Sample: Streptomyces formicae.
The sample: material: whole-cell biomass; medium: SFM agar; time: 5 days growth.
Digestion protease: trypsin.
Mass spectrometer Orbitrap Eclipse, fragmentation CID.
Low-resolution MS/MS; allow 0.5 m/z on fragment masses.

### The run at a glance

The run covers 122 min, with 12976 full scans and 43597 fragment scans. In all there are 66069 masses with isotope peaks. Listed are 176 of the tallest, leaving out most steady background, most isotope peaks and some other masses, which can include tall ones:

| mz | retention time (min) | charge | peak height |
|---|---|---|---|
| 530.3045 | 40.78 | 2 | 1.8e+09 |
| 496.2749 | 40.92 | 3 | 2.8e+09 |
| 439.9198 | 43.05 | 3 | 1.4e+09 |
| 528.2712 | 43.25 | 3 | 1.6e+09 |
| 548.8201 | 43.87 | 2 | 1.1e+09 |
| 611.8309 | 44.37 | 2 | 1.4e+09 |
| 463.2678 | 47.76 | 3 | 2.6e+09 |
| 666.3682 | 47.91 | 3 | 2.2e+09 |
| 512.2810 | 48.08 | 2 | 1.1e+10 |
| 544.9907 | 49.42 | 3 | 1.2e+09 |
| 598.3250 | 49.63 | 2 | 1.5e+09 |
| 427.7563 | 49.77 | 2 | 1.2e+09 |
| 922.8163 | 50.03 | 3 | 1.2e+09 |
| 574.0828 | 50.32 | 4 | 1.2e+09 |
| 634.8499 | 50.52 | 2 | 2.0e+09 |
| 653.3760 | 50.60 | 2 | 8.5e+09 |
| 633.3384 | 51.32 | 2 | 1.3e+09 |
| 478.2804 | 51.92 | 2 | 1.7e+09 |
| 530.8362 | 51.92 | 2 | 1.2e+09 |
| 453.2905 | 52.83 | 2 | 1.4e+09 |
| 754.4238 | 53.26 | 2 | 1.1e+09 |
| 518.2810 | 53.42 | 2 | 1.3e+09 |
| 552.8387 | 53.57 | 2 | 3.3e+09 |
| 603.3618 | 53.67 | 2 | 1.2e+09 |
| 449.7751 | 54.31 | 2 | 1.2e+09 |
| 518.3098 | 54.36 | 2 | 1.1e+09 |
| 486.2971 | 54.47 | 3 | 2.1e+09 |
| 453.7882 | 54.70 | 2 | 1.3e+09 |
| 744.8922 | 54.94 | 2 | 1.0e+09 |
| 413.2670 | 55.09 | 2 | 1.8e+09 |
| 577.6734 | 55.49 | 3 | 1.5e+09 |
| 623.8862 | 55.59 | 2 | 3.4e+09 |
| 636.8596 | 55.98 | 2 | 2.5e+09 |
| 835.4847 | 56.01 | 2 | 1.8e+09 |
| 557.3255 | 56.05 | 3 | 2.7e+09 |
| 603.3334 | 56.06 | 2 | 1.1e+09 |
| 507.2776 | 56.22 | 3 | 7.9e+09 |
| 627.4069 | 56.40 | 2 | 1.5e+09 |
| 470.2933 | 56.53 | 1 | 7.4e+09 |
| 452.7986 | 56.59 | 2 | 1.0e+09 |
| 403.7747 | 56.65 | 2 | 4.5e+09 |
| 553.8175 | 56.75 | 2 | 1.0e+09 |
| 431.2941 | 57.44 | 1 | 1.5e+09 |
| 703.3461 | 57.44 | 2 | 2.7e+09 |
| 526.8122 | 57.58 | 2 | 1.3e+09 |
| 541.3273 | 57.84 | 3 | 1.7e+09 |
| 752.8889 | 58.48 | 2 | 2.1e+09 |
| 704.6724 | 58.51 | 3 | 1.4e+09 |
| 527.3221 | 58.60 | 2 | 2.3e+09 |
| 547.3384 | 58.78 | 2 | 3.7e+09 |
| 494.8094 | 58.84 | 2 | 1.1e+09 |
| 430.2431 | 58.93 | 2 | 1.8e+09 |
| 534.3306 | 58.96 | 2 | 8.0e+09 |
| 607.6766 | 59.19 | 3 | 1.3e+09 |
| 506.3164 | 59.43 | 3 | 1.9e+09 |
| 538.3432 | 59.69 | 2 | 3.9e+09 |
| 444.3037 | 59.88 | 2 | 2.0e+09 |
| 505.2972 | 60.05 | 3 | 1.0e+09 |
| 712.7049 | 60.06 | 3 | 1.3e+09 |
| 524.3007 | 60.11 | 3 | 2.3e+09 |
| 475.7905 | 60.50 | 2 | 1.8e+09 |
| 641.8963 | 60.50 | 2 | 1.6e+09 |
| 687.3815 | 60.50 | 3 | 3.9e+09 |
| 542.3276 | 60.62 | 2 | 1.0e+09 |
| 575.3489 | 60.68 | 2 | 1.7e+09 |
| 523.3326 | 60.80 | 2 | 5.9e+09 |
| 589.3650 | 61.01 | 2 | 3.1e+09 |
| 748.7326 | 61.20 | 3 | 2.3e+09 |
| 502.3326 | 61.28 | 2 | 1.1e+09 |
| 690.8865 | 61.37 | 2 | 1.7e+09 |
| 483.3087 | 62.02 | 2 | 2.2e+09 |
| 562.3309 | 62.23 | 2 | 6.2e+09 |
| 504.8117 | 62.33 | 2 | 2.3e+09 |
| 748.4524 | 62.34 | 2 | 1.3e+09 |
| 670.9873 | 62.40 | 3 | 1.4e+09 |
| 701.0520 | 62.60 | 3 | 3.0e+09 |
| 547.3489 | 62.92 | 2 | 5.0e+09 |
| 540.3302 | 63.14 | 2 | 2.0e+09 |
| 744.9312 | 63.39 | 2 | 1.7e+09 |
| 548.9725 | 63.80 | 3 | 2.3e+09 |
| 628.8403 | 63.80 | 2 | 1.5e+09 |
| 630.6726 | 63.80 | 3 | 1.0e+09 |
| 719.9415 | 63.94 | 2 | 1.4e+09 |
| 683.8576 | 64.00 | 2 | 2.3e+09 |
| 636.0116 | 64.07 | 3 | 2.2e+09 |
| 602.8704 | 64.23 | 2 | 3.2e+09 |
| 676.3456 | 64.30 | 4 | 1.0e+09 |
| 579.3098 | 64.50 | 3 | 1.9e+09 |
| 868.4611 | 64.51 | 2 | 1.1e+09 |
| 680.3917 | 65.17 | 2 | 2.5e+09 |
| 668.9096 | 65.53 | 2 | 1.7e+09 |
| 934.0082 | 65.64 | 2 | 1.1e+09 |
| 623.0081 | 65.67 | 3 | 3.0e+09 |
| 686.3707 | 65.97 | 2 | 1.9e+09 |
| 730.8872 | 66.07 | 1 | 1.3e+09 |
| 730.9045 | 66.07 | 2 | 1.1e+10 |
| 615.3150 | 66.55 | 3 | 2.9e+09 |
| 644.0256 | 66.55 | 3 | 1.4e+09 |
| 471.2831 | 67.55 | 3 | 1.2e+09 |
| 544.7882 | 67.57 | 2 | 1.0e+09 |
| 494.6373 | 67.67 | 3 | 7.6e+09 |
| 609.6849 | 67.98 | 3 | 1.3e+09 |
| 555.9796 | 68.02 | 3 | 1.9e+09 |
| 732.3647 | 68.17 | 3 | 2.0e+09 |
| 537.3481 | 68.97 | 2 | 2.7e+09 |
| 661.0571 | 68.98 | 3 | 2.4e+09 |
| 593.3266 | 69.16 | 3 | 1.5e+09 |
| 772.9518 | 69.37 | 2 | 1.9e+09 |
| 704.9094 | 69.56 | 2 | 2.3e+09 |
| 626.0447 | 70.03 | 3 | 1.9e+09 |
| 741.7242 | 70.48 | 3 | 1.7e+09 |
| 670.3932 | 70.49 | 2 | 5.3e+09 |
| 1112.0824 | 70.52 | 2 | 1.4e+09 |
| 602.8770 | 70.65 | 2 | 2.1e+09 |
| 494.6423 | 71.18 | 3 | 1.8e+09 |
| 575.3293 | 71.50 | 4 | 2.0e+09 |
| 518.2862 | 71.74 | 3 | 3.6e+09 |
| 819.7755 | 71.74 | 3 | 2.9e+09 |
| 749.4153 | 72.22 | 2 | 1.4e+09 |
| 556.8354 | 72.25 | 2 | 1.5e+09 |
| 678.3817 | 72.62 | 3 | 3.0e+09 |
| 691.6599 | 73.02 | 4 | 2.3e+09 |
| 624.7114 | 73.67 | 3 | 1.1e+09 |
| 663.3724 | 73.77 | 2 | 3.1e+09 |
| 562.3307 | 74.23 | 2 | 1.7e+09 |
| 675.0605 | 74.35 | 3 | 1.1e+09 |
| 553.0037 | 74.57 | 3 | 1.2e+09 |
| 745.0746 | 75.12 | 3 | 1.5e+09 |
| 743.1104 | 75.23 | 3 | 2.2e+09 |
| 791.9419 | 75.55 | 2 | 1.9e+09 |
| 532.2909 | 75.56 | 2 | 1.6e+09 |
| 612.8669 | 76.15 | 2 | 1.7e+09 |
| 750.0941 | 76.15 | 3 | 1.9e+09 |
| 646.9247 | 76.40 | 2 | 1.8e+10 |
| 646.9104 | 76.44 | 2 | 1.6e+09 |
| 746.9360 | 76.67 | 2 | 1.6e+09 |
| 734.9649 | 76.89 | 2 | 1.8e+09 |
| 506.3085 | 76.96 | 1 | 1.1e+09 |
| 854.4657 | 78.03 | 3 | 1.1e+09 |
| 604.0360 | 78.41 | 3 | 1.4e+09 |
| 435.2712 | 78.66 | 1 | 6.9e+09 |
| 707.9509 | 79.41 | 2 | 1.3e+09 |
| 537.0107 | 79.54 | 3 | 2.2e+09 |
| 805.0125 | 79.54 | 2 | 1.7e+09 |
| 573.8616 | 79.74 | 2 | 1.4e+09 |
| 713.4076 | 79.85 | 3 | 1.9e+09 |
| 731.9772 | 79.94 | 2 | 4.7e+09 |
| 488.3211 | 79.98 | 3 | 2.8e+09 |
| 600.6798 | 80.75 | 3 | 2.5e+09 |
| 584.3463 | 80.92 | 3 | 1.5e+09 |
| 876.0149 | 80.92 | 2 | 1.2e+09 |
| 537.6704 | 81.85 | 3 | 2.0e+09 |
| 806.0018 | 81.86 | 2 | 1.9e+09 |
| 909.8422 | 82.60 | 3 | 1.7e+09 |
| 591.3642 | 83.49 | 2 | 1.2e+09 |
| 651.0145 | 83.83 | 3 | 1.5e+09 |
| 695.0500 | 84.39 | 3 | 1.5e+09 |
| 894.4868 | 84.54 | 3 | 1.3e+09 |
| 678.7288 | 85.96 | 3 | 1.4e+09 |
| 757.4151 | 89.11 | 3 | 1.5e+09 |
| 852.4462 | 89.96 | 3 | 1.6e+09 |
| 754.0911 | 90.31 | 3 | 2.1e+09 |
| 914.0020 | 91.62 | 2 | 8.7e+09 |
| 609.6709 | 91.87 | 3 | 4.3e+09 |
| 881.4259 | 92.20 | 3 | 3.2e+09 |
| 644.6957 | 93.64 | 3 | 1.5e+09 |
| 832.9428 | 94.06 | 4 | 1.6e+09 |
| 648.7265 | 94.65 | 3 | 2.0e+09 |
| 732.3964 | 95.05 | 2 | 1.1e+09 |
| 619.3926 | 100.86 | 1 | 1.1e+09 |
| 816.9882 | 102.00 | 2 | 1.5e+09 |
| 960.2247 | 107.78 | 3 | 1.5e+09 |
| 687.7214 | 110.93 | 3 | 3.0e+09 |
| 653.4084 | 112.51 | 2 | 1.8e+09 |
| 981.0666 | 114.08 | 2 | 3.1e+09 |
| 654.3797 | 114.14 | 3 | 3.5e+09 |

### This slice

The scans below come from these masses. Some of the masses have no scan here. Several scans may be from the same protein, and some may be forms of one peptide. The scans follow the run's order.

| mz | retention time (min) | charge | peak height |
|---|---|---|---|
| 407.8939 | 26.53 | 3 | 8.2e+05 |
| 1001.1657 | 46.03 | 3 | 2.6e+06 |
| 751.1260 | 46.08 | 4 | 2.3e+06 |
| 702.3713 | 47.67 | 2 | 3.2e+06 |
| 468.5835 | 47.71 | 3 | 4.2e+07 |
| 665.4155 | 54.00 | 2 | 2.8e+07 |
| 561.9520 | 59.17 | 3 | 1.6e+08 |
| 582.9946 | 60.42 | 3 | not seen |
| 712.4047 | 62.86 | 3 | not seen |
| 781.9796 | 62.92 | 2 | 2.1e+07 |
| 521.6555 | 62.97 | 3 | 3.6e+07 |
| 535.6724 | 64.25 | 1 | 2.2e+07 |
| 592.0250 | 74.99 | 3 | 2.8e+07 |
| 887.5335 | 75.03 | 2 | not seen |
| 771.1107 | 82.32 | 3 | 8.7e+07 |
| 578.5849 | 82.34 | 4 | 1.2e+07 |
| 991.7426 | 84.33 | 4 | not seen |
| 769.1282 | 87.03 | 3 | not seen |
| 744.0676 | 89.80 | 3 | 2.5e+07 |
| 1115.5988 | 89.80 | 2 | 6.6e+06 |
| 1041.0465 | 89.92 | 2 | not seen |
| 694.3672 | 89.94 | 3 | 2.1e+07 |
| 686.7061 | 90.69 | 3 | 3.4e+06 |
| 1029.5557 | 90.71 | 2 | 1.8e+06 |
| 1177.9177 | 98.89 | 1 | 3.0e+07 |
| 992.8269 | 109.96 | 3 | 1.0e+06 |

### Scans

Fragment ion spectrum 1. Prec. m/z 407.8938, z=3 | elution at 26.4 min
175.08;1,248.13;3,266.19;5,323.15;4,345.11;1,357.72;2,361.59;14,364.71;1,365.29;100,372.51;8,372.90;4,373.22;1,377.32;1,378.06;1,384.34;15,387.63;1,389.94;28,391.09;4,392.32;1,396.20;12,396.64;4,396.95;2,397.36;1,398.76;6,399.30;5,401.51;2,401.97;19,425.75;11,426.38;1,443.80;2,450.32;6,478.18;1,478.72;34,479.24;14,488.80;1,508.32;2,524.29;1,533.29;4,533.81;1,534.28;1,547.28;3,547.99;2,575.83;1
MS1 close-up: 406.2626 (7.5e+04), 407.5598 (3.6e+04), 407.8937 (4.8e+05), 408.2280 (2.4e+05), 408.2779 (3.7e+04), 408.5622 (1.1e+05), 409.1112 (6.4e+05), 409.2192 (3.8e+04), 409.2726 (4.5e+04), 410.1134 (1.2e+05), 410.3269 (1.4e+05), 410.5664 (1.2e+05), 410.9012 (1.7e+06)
Candidate peptides: not identified

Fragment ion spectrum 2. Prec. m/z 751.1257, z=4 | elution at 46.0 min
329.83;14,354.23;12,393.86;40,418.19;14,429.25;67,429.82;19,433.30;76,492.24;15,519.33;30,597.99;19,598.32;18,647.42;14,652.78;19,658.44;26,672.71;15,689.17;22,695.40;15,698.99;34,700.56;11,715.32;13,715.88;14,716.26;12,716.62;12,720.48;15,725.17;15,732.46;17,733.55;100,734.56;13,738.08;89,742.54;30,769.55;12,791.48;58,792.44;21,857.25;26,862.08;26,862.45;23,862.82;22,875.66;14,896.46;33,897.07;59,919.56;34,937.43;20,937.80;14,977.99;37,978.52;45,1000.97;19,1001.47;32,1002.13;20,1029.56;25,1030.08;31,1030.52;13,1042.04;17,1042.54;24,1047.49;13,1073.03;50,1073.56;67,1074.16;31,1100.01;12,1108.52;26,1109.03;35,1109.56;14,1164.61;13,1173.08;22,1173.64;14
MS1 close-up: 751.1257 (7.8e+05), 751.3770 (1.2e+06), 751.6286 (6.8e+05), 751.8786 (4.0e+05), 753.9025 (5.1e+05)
Candidate peptides:
#1 (+304.21)-QPQQASGPYHPPQAYQQGSQTGSVR	99%
From: DUF3566 domain-containing protein (KY5_4069, A0A291QC69)
Matched peaks: y4 418.19, b1 433.30, y5 519.33, y6 647.42, b3 658.44, y8 791.48, y8 M+1 792.44, b14++ 896.46, y9 919.56, b15++ 977.99, y18++ 1000.97, y19++ or y10-H2O 1029.56, b16++ 1042.04, y10 1047.49, y20++ 1073.03, y21++ 1108.52

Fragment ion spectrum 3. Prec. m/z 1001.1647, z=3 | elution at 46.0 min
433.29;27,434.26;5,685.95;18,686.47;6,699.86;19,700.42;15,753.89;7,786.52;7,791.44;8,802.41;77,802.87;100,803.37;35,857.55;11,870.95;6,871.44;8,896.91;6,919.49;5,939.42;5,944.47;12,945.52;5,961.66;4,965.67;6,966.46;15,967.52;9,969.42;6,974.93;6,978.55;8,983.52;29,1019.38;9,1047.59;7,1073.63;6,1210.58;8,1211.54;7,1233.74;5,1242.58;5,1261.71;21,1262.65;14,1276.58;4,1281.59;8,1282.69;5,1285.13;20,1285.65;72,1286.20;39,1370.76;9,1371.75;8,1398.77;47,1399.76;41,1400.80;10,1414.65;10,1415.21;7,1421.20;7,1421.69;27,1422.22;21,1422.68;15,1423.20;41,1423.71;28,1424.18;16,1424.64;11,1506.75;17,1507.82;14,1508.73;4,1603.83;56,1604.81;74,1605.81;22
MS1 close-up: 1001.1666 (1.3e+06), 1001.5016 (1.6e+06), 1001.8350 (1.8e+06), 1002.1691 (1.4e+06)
Same neutral mass as scan 2, in a different charge state and at about the same time. Recurring here: scan 2's b1, y8, y9 and y10.
Candidate peptides:
#1 (+304.21)-QPQQASGPYHPPQAYQQGSQTGSVR	99%
From: DUF3566 domain-containing protein (KY5_4069, A0A291QC69)
Matched peaks: b1 433.29, b1 M+1 434.26, b10++ 699.86, y14++ 753.89, b4 786.52, y8 791.44, y15++ 802.87, b5 857.55, y16++ 870.95, y9 919.49, b6 944.47, b6 M+1 945.52, b7-H2O 983.52, y10 1047.59, y11 1210.58, y11 M+1 1211.54, b9 1261.71, b9 M+1 1262.65, y12 1281.59, y12 M+1 1282.69, y24++ 1285.13, a10 1370.76, b10 1398.77, b10 M+1 1399.76, b24++ 1414.65, y14 1506.75, y14 M+1 1507.82, y15 1603.83

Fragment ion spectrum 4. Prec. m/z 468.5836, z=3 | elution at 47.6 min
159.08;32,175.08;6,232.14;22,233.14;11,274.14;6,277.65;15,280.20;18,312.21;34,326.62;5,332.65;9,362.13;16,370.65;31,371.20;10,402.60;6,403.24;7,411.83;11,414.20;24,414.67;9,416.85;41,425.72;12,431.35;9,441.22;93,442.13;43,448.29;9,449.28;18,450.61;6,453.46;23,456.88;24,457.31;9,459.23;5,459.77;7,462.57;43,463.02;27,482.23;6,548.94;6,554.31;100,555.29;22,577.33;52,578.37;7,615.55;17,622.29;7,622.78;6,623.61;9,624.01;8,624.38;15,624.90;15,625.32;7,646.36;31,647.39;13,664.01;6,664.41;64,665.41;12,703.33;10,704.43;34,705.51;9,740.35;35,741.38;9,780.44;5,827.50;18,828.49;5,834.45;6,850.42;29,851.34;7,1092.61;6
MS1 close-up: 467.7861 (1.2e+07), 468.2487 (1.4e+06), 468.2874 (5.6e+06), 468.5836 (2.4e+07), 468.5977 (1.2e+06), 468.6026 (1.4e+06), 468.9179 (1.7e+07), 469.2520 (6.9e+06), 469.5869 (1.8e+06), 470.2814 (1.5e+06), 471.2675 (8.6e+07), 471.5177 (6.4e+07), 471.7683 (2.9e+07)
Candidate peptides:
#1 (+304.21)-GSQSWIEHR	99%
From: Putative regulator PutR for proline utilization, GntR family (KY5_6923, A0A291QJQ0)
Matched peaks: immonium W 159.08, y1 175.08, y4++ 277.65, y2 312.21, b4++ 332.65, y5++ 370.65, y6++ 414.20, b5-H2O++ 416.85, b5++ 425.72, b2-H2O 431.35, y3 441.22, b2 449.28, p-H2O+++ 462.57, b6++ 482.23, y4 554.31, y4 M+1 555.29, b3 577.33, b3 M+1 578.37, b8++ 615.55, b4-H2O 646.36, b4-H2O M+1 647.39, b4 664.41, b4 M+1 665.41, y5 740.35, y5 M+1 741.38, y6 827.50, y6 M+1 828.49, b5 850.42, b5 M+1 851.34, b7 1092.61

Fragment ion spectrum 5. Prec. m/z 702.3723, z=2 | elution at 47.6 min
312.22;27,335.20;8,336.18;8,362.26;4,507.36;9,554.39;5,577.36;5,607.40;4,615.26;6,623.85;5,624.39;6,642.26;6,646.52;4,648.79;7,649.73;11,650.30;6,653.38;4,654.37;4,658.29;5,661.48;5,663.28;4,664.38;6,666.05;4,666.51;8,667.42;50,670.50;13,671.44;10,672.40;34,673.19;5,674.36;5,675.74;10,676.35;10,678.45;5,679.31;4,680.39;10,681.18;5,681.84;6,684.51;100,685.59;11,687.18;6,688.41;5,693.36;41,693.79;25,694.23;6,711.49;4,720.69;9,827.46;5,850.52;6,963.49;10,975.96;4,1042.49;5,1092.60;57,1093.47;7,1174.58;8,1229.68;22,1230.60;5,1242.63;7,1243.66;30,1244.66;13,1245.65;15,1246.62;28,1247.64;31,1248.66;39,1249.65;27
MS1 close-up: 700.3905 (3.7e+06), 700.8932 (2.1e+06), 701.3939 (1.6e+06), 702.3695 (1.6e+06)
The same neutral mass as scan 4, at another charge and at about the same time. The peaks in common include that scan's b3, b4, b5, b7, y2, y4 and y6.
Candidate peptides:
#1 (+304.21)-GSQSWIEHR	99%
From: Putative regulator PutR for proline utilization, GntR family (KY5_6923, A0A291QJQ0)
Matched peaks: y2 312.22, b1 362.26, y4 554.39, b3 577.36, b4-H2O 646.52, b4 664.38, p-H2O++ 693.36, y6 827.46, b5 850.52, b6 963.49, y8 1042.49, b7 1092.60, b7 M+1 1093.47, b8 1229.68, b8 M+1 1230.60

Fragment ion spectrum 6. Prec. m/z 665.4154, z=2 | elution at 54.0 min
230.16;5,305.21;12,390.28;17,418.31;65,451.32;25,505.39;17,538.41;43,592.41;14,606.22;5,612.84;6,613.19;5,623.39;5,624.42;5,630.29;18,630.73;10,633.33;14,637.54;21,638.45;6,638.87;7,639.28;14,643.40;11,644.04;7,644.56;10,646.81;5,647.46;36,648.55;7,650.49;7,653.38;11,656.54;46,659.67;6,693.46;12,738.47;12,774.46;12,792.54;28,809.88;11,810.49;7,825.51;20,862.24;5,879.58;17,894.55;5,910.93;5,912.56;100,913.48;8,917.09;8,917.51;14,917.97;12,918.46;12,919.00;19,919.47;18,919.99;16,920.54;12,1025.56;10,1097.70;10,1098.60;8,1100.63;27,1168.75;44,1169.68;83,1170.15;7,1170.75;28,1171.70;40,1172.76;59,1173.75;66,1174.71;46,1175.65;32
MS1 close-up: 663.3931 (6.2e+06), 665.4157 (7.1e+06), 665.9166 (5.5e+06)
Candidate peptides:
#1 (+304.21)-ISSTVSK(+304.21)	99%
From: Ig-like domain repeat protein (KY5_3740, A0A291QB17)
Matched peaks: a1 390.28, b1 418.31, y1 451.32, b2 505.39, y2 538.41, b3 592.41, y3 637.54, y3 M+1 638.45, p-H2O++ 656.54, b4 693.46, y4 738.47, b5-H2O 774.46, b5 792.54, y5 825.51, b6 879.58, y6-H2O 894.55, y6 912.56, y6 M+1 913.48

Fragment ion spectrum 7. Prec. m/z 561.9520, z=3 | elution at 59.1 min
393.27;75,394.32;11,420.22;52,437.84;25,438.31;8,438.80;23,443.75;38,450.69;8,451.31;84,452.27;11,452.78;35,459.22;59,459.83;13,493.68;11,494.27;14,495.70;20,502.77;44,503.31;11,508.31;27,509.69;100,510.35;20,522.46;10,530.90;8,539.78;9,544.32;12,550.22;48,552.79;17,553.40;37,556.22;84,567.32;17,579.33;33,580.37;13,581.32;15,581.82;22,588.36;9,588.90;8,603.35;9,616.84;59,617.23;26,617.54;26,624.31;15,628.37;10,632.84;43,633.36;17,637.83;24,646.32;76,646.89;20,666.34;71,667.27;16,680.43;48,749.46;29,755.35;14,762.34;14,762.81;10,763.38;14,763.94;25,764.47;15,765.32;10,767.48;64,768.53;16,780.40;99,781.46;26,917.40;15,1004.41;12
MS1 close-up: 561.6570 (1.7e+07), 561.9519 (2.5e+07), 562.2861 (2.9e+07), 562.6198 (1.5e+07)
Candidate peptides:
#1 (+304.21)-DFISHNSADFAR	99%
From: Methionine ABC transporter ATP-binding protein (KY5_5510c, A0A291QG41)
Matched peaks: y3 393.27, y3 M+1 394.32, b1 420.22, b5++ 452.78, y8++ 459.22, y9++ 502.77, y4 508.31, b6++ 509.69, b7++ 553.40, p-H2O+++ 556.22, b2 567.32, y5 579.33, y5 M+1 580.37, b8++ 588.90, y11++ 632.84, b9++ 646.32, y6 666.34, y6 M+1 667.27, b3 680.43, b4-H2O 749.46, b11++ 755.35, b4 767.48, b4 M+1 768.53, y7 780.40, y7 M+1 781.46, y8 917.40, y9 1004.41

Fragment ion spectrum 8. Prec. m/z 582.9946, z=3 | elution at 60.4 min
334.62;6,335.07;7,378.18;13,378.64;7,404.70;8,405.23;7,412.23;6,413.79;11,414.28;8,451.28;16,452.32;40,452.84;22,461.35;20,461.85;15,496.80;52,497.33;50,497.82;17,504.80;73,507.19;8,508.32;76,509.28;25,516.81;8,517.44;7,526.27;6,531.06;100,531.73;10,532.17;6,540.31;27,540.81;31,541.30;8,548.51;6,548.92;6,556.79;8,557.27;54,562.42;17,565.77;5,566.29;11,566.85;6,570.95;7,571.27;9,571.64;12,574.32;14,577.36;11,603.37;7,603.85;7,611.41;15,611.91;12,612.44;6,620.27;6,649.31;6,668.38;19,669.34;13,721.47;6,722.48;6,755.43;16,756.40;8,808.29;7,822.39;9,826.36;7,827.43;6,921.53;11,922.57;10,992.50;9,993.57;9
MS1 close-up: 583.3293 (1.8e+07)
Candidate peptides:
#1 (+304.21)-GYPVTVASC(+57.02)GK(+304.21)	99%
From: ABC transporter (Iron.B12.siderophore.hemin), periplasmic substrate-binding component (KY5_2195c, A0A291Q6U4)
Matched peaks: y4++ 378.18, y5++ 413.79, y1 451.28, b6-H2O++ 452.32, b6++ 461.35, b7++ 496.80, b2-H2O 507.19, y2 508.32, y2 M+1 509.28, b8++ 540.31, p-H2O+++ 577.36, y9++ 611.91, b9++ 620.27, y3 668.38, b4 721.47, y4 755.43, y4 M+1 756.40, b5 822.39, y5 826.36, b6 921.53, b7 992.50

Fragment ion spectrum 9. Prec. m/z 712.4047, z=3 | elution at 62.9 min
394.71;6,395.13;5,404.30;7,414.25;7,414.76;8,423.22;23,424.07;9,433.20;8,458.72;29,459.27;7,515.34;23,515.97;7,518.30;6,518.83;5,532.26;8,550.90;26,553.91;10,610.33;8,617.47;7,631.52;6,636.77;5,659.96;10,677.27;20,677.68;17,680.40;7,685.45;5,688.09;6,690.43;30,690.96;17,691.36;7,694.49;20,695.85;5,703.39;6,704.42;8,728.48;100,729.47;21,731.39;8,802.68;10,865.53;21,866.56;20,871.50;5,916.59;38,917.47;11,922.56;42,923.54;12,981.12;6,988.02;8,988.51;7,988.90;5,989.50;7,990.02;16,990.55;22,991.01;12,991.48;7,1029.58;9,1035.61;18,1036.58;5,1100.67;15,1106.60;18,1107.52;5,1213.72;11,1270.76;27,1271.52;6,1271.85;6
Candidate peptides:
#1 (+304.21)-VNVNGGAIALGHPVGATGAR	99%
From: Acetyl-CoA acetyltransferase (KY5_2400c, A0A291Q790)
Matched peaks: y6-NH3 or b8++ 515.34, y6 532.26, b9++ 550.90, y12++ 553.91, y13++ 610.33, b3 617.47, y7 631.52, b12++ 704.42, y8 728.48, y8 M+1 729.47, b4 731.39, b14++ 802.68, y9 865.53, b7 916.59, b7 M+1 917.47, y10 922.56, y10 M+1 923.54, b19++ 981.12, b8 1029.58, y11 1035.61, y11 M+1 1036.58, b9 1100.67, y12 1106.60, y12 M+1 1107.52, b10 1213.72, b11 1270.76

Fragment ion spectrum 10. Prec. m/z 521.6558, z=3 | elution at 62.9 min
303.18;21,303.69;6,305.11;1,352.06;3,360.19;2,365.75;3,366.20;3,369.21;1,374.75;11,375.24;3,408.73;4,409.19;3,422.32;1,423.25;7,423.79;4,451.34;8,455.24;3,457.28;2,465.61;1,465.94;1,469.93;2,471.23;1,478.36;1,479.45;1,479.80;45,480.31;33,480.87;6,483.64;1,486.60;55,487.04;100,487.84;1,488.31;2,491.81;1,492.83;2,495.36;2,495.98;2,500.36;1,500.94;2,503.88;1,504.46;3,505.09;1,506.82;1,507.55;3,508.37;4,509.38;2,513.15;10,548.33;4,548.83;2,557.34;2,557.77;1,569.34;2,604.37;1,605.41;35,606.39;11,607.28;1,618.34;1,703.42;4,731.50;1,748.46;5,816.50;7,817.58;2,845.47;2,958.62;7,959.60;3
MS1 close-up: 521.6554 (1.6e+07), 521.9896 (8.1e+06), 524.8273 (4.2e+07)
Candidate peptides:
#1 (+304.21)-GQGAINLPGK(+304.21)	90%
From: tRNA(Ile)-lysidine synthase (tilS, A0A291QD92)
Matched peaks: y3++ 303.18, b5++ 366.20, b6++ 423.25, y1 451.34, b7++ 479.80, y2 508.37, y2 M+1 509.38, y3 605.41, y3 M+1 606.39, b6 845.47, b7 958.62, b7 M+1 959.60

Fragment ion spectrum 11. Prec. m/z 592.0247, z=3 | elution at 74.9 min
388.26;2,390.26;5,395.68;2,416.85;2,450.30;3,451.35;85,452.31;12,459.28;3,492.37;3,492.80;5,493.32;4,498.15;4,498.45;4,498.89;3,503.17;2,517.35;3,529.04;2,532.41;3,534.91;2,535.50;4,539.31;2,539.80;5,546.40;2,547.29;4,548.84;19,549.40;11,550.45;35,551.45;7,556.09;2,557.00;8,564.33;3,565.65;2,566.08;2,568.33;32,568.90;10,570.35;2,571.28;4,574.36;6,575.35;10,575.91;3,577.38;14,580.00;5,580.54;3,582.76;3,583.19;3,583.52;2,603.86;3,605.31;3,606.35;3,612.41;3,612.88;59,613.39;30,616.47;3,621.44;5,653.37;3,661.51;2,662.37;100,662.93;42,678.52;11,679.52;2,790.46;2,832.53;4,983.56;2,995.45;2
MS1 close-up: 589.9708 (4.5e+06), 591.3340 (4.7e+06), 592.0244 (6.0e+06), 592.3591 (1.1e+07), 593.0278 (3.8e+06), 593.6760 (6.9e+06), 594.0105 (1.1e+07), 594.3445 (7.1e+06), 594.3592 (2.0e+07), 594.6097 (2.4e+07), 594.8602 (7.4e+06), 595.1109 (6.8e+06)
Candidate peptides:
#1 (+304.21)-IVVTDYTGAVK(+304.21)	99%
From: Ig-like domain repeat protein (KY5_3740, A0A291QB17)
Matched peaks: y1 451.35, y1 M+1 452.31, b2 517.35, b7++ 548.84, y2 550.45, y2 M+1 551.45, b8-H2O++ 568.33, b8++ 577.38, b9++ 612.88, b3 616.47, y3 621.44, b10++ 662.37, y4 678.52, y4 M+1 679.52, b5 832.53

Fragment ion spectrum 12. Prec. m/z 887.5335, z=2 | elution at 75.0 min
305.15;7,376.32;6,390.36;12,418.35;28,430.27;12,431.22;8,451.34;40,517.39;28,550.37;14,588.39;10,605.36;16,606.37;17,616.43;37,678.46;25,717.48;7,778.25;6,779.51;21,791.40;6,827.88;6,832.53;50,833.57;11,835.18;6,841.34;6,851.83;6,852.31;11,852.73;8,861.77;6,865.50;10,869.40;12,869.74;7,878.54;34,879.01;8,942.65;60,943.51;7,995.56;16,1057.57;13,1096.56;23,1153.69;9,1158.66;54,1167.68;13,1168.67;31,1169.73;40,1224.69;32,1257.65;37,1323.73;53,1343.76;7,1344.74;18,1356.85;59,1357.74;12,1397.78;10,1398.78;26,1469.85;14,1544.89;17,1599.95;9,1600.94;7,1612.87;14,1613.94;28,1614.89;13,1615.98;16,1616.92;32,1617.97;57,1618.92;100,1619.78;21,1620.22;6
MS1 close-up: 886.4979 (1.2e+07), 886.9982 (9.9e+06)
Same neutral mass as scan 11, in a different charge state and at about the same time. Recurring here: that scan's b2, b3, b5, y1, y2 and y4.
Candidate peptides:
#1 (+304.21)-IVVTDYTGAVK(+304.21)	99%
From: Ig-like domain repeat protein (KY5_3740, A0A291QB17)
Matched peaks: a1 390.36, b1 418.35, y1 451.34, b2 517.39, y2 550.37, a3 588.39, b3 616.43, y4 678.46, b4 717.48, y5 779.51, b5 832.53, b5 M+1 833.57, p-H2O++ 878.54, y6 942.65, y6 M+1 943.51, b6 995.56, y7 1057.57, b7 1096.56, b8 1153.69, y8 1158.66, b9 1224.69, y9 1257.65, b10 1323.73, y10 1356.85, y10 M+1 1357.74

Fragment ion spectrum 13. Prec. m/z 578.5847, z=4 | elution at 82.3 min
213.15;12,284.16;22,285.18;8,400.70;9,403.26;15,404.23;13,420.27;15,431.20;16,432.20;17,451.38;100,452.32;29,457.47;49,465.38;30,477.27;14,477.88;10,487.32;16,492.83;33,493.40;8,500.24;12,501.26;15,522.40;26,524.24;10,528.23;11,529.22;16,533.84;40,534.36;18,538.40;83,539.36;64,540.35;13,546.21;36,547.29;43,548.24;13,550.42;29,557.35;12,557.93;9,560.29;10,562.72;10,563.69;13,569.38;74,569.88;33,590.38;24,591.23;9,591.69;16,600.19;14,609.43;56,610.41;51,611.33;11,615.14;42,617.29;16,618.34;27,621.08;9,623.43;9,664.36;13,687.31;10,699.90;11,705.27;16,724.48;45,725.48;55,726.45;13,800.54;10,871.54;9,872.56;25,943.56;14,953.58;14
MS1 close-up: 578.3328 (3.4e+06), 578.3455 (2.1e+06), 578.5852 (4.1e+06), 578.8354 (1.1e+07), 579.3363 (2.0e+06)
Candidate peptides:
#1 (+304.21)-TAIPLIAEC(+57.02)GASVTTAK(+304.21)	99%
From: Transcriptional regulator, TetR family (KY5_6250, A0A291QI83)
Matched peaks: y1 451.38, y1 M+1 452.32, b2 477.27, y2 522.40, b8++ 557.35, b3 590.38, b3 M+1 591.23, y9++ 600.19, y3 623.43, y10++ 664.36, b4 687.31, y11++ 699.90, y4 724.48, b5 800.54, y16++ 953.58

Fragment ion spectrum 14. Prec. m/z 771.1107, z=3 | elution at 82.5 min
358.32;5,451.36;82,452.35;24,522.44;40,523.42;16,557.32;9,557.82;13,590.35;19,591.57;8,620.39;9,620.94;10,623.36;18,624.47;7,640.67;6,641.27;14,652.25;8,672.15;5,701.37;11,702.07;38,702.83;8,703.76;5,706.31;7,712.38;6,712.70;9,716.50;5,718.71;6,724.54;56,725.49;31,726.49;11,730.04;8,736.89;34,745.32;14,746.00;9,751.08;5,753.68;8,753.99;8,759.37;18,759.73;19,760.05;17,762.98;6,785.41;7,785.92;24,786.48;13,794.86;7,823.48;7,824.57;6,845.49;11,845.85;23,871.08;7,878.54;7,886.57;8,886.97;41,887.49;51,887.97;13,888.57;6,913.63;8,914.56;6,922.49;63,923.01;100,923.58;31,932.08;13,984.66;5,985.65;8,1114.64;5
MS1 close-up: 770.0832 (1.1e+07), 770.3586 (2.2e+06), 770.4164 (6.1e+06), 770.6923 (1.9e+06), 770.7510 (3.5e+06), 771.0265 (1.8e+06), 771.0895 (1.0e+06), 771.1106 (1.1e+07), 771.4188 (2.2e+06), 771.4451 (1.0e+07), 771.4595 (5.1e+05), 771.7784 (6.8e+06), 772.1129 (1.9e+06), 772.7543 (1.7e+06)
Same neutral mass as scan 13, in a different charge state and at about the same time. The peaks in common include scan 13's b3, b8++, y1, y2, y3 and y4.
Candidate peptides:
#1 (+304.21)-TAIPLIAEC(+57.02)GASVTTAK(+304.21)	99%
From: Transcriptional regulator, TetR family (KY5_6250, A0A291QI83)
Matched peaks: y1 451.36, y1 M+1 452.35, y2 522.44, y2 M+1 523.42, b8++ 557.32, b3 590.35, y3 623.36, y3 M+1 624.47, b11++ 701.37, y4 724.54, y4 M+1 725.49, b12++ 745.32, y5 823.48, b15-H2O++ 886.57, b6 913.63, b6 M+1 914.56, b7 984.66

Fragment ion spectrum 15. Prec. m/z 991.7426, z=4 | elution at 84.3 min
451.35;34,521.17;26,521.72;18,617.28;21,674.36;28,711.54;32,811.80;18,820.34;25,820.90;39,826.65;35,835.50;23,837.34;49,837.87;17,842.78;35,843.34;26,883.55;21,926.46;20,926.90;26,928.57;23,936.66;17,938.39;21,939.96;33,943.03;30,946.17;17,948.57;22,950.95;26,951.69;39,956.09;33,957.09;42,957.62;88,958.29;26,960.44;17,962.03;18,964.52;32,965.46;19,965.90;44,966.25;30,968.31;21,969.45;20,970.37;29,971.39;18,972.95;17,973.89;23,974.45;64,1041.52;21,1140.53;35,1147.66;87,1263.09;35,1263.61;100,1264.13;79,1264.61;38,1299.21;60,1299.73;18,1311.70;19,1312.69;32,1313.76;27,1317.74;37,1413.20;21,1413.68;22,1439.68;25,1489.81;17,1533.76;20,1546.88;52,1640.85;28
Candidate peptides:
#1 (+304.21)-DSGDYGAAVDIAPDGTVAAGTSSWYGPDVHIYK(+304.21)	85%
#2 other	15%
From: Ig-like domain repeat protein (KY5_3740, A0A291QB17)
Matched peaks: y1 451.35, y21+++ 842.78, b17-H2O++ 946.17, y14++ 957.62, b7 970.37, b7 M+1 971.39, b8 1041.52, b9 1140.53, y21++ 1263.61, y24++ 1413.20, b12 1439.68, y27++ 1533.76

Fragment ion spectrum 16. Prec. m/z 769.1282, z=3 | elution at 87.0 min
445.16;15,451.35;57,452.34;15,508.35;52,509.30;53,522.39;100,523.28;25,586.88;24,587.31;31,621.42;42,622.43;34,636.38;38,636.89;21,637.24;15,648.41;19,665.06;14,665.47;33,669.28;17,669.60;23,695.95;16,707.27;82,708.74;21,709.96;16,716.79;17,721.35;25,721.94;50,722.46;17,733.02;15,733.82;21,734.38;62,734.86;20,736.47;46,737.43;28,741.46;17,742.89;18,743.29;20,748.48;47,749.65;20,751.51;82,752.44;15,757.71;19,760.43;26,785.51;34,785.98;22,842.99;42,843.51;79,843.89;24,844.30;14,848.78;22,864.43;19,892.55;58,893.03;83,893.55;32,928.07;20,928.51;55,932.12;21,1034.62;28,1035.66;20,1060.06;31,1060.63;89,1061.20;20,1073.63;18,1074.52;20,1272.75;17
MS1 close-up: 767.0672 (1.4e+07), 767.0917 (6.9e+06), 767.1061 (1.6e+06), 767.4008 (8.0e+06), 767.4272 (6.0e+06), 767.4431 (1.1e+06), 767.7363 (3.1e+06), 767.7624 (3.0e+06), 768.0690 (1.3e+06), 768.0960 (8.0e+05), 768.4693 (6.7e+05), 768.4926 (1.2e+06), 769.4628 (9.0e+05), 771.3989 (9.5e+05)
Candidate peptides:
#1 (+304.21)-RVDEVLGVVGLQDVAK(+304.21)	99%
From: Methionine ABC transporter ATP-binding protein (KY5_5510c, A0A291QG41)
Matched peaks: y1 451.35, b6++ 509.30, y2 522.39, y2 M+1 523.28, b8++ 587.31, y3 621.42, b9++ 636.38, b10++ 665.06, b11++ 721.94, y4 736.47, y4 M+1 737.43, y12++ 751.51, b12++ 785.51, b13++ 842.99, y5 864.43, b14++ 892.55, b15++ 928.51, y7 1034.62, y7 M+1 1035.66, b7 1073.63, y10-NH3 1272.75

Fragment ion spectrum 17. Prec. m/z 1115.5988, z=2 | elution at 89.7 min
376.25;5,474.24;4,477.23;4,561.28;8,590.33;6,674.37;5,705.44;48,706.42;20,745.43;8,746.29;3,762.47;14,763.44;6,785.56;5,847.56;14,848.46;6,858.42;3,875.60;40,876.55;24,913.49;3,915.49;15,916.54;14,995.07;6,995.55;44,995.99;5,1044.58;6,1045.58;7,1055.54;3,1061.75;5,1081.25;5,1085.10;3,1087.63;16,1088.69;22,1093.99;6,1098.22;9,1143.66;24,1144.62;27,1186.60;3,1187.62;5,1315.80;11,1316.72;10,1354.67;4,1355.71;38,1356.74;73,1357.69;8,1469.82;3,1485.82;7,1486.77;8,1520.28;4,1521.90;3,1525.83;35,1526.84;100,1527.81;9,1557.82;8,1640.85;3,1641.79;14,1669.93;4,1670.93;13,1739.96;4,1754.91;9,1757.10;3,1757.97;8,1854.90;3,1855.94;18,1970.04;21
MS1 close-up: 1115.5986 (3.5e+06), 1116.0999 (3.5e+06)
Candidate peptides:
#1 (+304.21)-ATLDGLPDVEGLALSPDSR	99%
From: Ig-like domain repeat protein (KY5_3740, A0A291QB17)
Matched peaks: b1 376.25, y4 474.24, b2 477.23, y5 561.28, b3 590.33, y6 674.37, b4 705.44, b4 M+1 706.42, y7 745.43, y7 M+1 746.29, b5 762.47, a6 847.56, y8 858.42, b6 875.60, b6 M+1 876.55, y9 915.49, y10 1044.58, b8 1087.63, y11 1143.66, b9 1186.60, b10 1315.80, b10 M+1 1316.72, b11-H2O 1354.67, y13 1355.71, b12 1485.82, y15 1525.83, y16 1640.85, b14 1669.93, b15-NH3 1739.96, b15 1757.10, y18 1854.90

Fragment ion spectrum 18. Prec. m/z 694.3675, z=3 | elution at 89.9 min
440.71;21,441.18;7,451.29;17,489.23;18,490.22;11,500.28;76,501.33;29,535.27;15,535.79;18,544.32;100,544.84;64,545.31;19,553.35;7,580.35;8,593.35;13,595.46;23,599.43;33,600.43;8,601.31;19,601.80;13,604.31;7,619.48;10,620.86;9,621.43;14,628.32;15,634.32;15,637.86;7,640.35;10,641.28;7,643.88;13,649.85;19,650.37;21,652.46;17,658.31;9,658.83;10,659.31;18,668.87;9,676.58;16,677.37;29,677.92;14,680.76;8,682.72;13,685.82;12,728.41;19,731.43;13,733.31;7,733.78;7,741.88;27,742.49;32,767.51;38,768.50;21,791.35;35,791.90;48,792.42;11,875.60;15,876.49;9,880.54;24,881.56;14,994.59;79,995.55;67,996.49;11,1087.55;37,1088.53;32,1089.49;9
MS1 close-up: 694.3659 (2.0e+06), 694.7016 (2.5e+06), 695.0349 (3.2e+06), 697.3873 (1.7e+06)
Candidate peptides:
#1 (+304.21)-TFVDLNPDFEVPVER	99%
From: CopG family transcriptional regulator (J4032_06840, A0ABY3WZ18)
Matched peaks: y4 500.28, y4 M+1 501.33, y9++ 544.32, b2 553.35, y5 599.43, y5 M+1 600.43, y10++ 601.31, b8++ 604.31, b3 652.46, b9++ 677.37, y6 728.41, b10++ 741.88, b4 767.51, b4 M+1 768.50, b11++ 791.90, y7 875.60, y7 M+1 876.49, b5 880.54, b5 M+1 881.56, b6 994.59, y9 1087.55

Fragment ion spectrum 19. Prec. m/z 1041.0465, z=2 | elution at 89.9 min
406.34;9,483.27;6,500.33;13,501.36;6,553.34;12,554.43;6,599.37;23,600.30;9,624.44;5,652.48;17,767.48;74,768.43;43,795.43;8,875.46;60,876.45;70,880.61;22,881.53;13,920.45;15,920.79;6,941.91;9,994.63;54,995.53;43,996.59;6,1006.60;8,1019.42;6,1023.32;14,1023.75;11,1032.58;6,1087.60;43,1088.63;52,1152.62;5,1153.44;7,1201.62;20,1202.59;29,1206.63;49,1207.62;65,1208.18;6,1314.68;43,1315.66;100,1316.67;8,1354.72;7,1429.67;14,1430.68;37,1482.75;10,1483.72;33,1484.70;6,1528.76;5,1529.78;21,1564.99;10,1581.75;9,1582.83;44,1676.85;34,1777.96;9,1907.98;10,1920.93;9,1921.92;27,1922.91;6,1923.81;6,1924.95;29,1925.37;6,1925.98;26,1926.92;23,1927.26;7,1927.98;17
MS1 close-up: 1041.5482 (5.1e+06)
Same neutral mass as scan 18, in a different charge state and at about the same time. Shared peaks include that scan's b3, b4, b5, b6, y4, y5, y7 and y9.
Candidate peptides:
#1 (+304.21)-TFVDLNPDFEVPVER	99%
From: CopG family transcriptional regulator (J4032_06840, A0ABY3WZ18)
Matched peaks: b1 406.34, y4-NH3 483.27, y4 500.33, b2 553.34, y5 599.37, y5 M+1 600.30, a3 624.44, b3 652.48, b4 767.48, b4 M+1 768.43, y7 875.46, b5 880.61, b5 M+1 881.53, b6 994.63, b6 M+1 995.53, y9 1087.60, y10 1201.62, b8 1206.63, y11 1314.68, y12 1429.67, b10 1482.75, y13 1528.76, b11 1581.75, b13 1777.96

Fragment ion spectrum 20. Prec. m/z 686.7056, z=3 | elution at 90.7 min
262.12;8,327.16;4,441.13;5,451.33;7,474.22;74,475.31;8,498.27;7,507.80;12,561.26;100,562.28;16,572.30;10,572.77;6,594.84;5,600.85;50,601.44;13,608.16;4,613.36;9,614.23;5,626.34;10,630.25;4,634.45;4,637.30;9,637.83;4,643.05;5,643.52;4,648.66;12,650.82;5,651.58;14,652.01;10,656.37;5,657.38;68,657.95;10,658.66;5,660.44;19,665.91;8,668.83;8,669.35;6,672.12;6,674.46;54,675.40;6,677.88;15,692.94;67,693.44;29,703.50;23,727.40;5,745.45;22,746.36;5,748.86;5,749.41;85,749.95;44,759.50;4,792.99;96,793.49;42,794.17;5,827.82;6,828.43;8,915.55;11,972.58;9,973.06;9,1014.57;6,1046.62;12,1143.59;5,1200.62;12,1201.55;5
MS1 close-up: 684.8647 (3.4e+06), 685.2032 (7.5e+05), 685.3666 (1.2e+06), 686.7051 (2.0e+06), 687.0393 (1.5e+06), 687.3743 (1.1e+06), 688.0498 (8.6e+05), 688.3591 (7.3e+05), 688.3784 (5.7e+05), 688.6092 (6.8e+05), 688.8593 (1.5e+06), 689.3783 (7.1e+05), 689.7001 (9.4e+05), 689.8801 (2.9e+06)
Relative to scan 17, the neutral mass is about 172.09 Da lighter. Shared peaks include scan 17's y4, y5, y6 and y7. Moved by the same mass: scan 17's b6 to 703.50 (b4 here), b9 to 1014.57 (b7 here).
Candidate peptides:
#1 (+304.21)-LDGLPDVEGLALSPDSR	99%
From: Ig-like domain repeat protein (KY5_3740, A0A291QB17)
Matched peaks: y2 262.12, y4 474.22, y4 M+1 475.31, b7++ 507.80, y5 561.26, y5 M+1 562.28, b9++ 600.85, b10-H2O++ 648.66, y6-H2O 656.37, b10++ 657.38, y13-H2O++ 669.35, y6 674.46, y6 M+1 675.40, b11++ 692.94, b4 703.50, y7-H2O 727.40, y7 745.45, y7 M+1 746.36, b12++ 749.41, b13++ 792.99, y9 or b6 915.55, b7 1014.57, b9 1200.62, b9 M+1 1201.55

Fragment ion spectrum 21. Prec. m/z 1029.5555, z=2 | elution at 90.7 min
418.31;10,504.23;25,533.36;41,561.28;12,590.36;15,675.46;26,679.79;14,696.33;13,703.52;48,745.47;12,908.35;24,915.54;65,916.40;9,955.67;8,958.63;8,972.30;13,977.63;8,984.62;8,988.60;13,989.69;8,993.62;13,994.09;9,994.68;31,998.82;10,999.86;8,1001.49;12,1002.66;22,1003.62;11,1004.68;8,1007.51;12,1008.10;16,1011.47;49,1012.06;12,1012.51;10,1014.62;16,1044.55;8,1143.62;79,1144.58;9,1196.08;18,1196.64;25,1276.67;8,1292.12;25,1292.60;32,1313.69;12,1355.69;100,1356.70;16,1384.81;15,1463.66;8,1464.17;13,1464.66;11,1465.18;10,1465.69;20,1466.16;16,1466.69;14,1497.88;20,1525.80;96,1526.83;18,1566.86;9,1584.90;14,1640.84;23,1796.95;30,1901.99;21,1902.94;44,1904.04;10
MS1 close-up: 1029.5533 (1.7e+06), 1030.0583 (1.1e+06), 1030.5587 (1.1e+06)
The same neutral mass as scan 20, at another charge and at about the same time. Shared peaks include that scan's b4, b7, y5 and y7.
Candidate peptides:
#1 (+304.21)-LDGLPDVEGLALSPDSR	99%
From: Ig-like domain repeat protein (KY5_3740, A0A291QB17)
Matched peaks: b1 418.31, b2 533.36, y5 561.28, b3 590.36, a4 675.46, b4 703.52, y7 745.47, y9 or b6 915.54, b7 1014.62, y10 1044.55, y11 1143.62, y11 M+1 1144.58, b10 1313.69, y13 1355.69, y13 M+1 1356.70, b11 1384.81, b12 1497.88, y15 1525.80, y15 M+1 1526.83, b13-H2O 1566.86, b13 1584.90, y16 1640.84, b15 1796.95

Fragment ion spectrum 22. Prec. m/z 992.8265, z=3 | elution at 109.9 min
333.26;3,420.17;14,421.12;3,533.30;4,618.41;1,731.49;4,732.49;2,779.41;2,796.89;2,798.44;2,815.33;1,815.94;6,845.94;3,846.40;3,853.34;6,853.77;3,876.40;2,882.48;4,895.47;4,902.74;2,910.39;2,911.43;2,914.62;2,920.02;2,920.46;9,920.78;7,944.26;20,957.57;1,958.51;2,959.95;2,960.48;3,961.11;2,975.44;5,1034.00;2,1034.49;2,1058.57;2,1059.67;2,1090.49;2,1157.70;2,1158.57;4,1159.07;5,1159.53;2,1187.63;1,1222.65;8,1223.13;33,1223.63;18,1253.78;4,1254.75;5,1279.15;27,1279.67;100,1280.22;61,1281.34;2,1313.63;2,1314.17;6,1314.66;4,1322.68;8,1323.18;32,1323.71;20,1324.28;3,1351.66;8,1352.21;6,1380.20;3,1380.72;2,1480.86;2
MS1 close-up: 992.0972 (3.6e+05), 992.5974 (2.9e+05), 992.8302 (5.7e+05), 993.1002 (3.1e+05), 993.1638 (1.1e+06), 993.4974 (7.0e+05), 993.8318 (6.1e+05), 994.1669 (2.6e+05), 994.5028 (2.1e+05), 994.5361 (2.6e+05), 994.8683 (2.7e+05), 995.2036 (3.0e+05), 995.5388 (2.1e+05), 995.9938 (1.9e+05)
Candidate peptides:
#1 (+304.21)-TEDEPDLTSGELVEVFLHGALSGGAE	90%
From: Transcriptional regulator, TetR family (KY5_6250, A0A291QI83)
Matched peaks: y4 333.26, y5 420.17, y5 M+1 421.12, y6 533.30, y9 798.44, b13++ 845.94, b5 876.40, b15++ 959.95, b18++ 1158.57, b20++ 1222.65, b21++ 1279.15, b22++ 1322.68

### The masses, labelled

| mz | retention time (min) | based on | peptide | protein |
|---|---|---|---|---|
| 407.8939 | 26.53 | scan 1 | no label | - |
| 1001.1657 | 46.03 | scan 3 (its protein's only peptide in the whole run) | (+304.21)-QPQQASGPYHPPQAYQQGSQTGSVR | DUF3566 domain-containing protein (A0A291QC69) (rests on one peptide) |
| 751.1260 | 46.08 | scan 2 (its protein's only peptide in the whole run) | (+304.21)-QPQQASGPYHPPQAYQQGSQTGSVR | DUF3566 domain-containing protein (A0A291QC69) (rests on one peptide) |
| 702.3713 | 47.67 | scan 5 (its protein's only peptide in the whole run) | (+304.21)-GSQSWIEHR | Putative regulator PutR for proline utilization, GntR family (A0A291QJQ0) (rests on one peptide) |
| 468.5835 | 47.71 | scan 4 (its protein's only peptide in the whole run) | (+304.21)-GSQSWIEHR | Putative regulator PutR for proline utilization, GntR family (A0A291QJQ0) (rests on one peptide) |
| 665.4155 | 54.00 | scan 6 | (+304.21)-ISSTVSK(+304.21) | Ig-like domain repeat protein (A0A291QB17) |
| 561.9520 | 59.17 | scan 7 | (+304.21)-DFISHNSADFAR | Methionine ABC transporter ATP-binding protein (A0A291QG41) |
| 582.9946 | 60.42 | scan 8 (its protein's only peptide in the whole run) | (+304.21)-GYPVTVASC(+57.02)GK(+304.21) | ABC transporter (Iron.B12.siderophore.hemin), periplasmic substrate-binding component (A0A291Q6U4) (rests on one peptide) |
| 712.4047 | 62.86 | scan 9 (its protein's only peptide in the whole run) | (+304.21)-VNVNGGAIALGHPVGATGAR | Acetyl-CoA acetyltransferase (A0A291Q790) (rests on one peptide) |
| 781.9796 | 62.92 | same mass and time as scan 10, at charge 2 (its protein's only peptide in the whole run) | (+304.21)-GQGAINLPGK(+304.21) | tilS (rests on one peptide) |
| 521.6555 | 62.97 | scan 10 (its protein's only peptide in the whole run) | (+304.21)-GQGAINLPGK(+304.21) | tilS (rests on one peptide) |
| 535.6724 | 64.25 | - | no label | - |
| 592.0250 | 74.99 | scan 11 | (+304.21)-IVVTDYTGAVK(+304.21) | Ig-like domain repeat protein (A0A291QB17) |
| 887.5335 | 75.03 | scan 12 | (+304.21)-IVVTDYTGAVK(+304.21) | Ig-like domain repeat protein (A0A291QB17) |
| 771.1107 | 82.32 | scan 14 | (+304.21)-TAIPLIAEC(+57.02)GASVTTAK(+304.21) | Transcriptional regulator, TetR family (A0A291QI83) |
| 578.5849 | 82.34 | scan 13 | (+304.21)-TAIPLIAEC(+57.02)GASVTTAK(+304.21) | Transcriptional regulator, TetR family (A0A291QI83) |
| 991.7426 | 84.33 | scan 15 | (+304.21)-DSGDYGAAVDIAPDGTVAAGTSSWYGPDVHIYK(+304.21) | Ig-like domain repeat protein (A0A291QB17) |
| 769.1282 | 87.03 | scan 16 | (+304.21)-RVDEVLGVVGLQDVAK(+304.21) | Methionine ABC transporter ATP-binding protein (A0A291QG41) |
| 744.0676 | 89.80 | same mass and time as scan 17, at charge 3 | (+304.21)-ATLDGLPDVEGLALSPDSR | Ig-like domain repeat protein (A0A291QB17) |
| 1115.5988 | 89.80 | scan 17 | (+304.21)-ATLDGLPDVEGLALSPDSR | Ig-like domain repeat protein (A0A291QB17) |
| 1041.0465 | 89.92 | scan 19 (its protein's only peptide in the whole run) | (+304.21)-TFVDLNPDFEVPVER | CopG family transcriptional regulator (A0ABY3WZ18) (rests on one peptide) |
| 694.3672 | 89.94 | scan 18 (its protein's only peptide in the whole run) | (+304.21)-TFVDLNPDFEVPVER | CopG family transcriptional regulator (A0ABY3WZ18) (rests on one peptide) |
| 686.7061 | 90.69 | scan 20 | (+304.21)-LDGLPDVEGLALSPDSR | Ig-like domain repeat protein (A0A291QB17) |
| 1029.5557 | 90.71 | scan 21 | (+304.21)-LDGLPDVEGLALSPDSR | Ig-like domain repeat protein (A0A291QB17) |
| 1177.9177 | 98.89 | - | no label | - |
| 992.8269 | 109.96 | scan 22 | (+304.21)-TEDEPDLTSGELVEVFLHGALSGGAE | Transcriptional regulator, TetR family (A0A291QI83) |

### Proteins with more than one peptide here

- Scans 6, 11, 12, 15, 17, 20 and 21: 5 peptides of Ig-like domain repeat protein (KY5_3740, A0A291QB17). These scans cover residues 64-93, 258-290 and 548-554 of its 662 residues.
- Scans 7 and 16: 2 peptides of Methionine ABC transporter ATP-binding protein (KY5_5510c, A0A291QG41). These scans cover residues 107-122 and 213-224 of its 390 residues.
- Scans 13, 14 and 22: 2 peptides of Transcriptional regulator, TetR family (KY5_6250, A0A291QI83). These scans cover residues 46-62 and 195-220 of its 220 residues.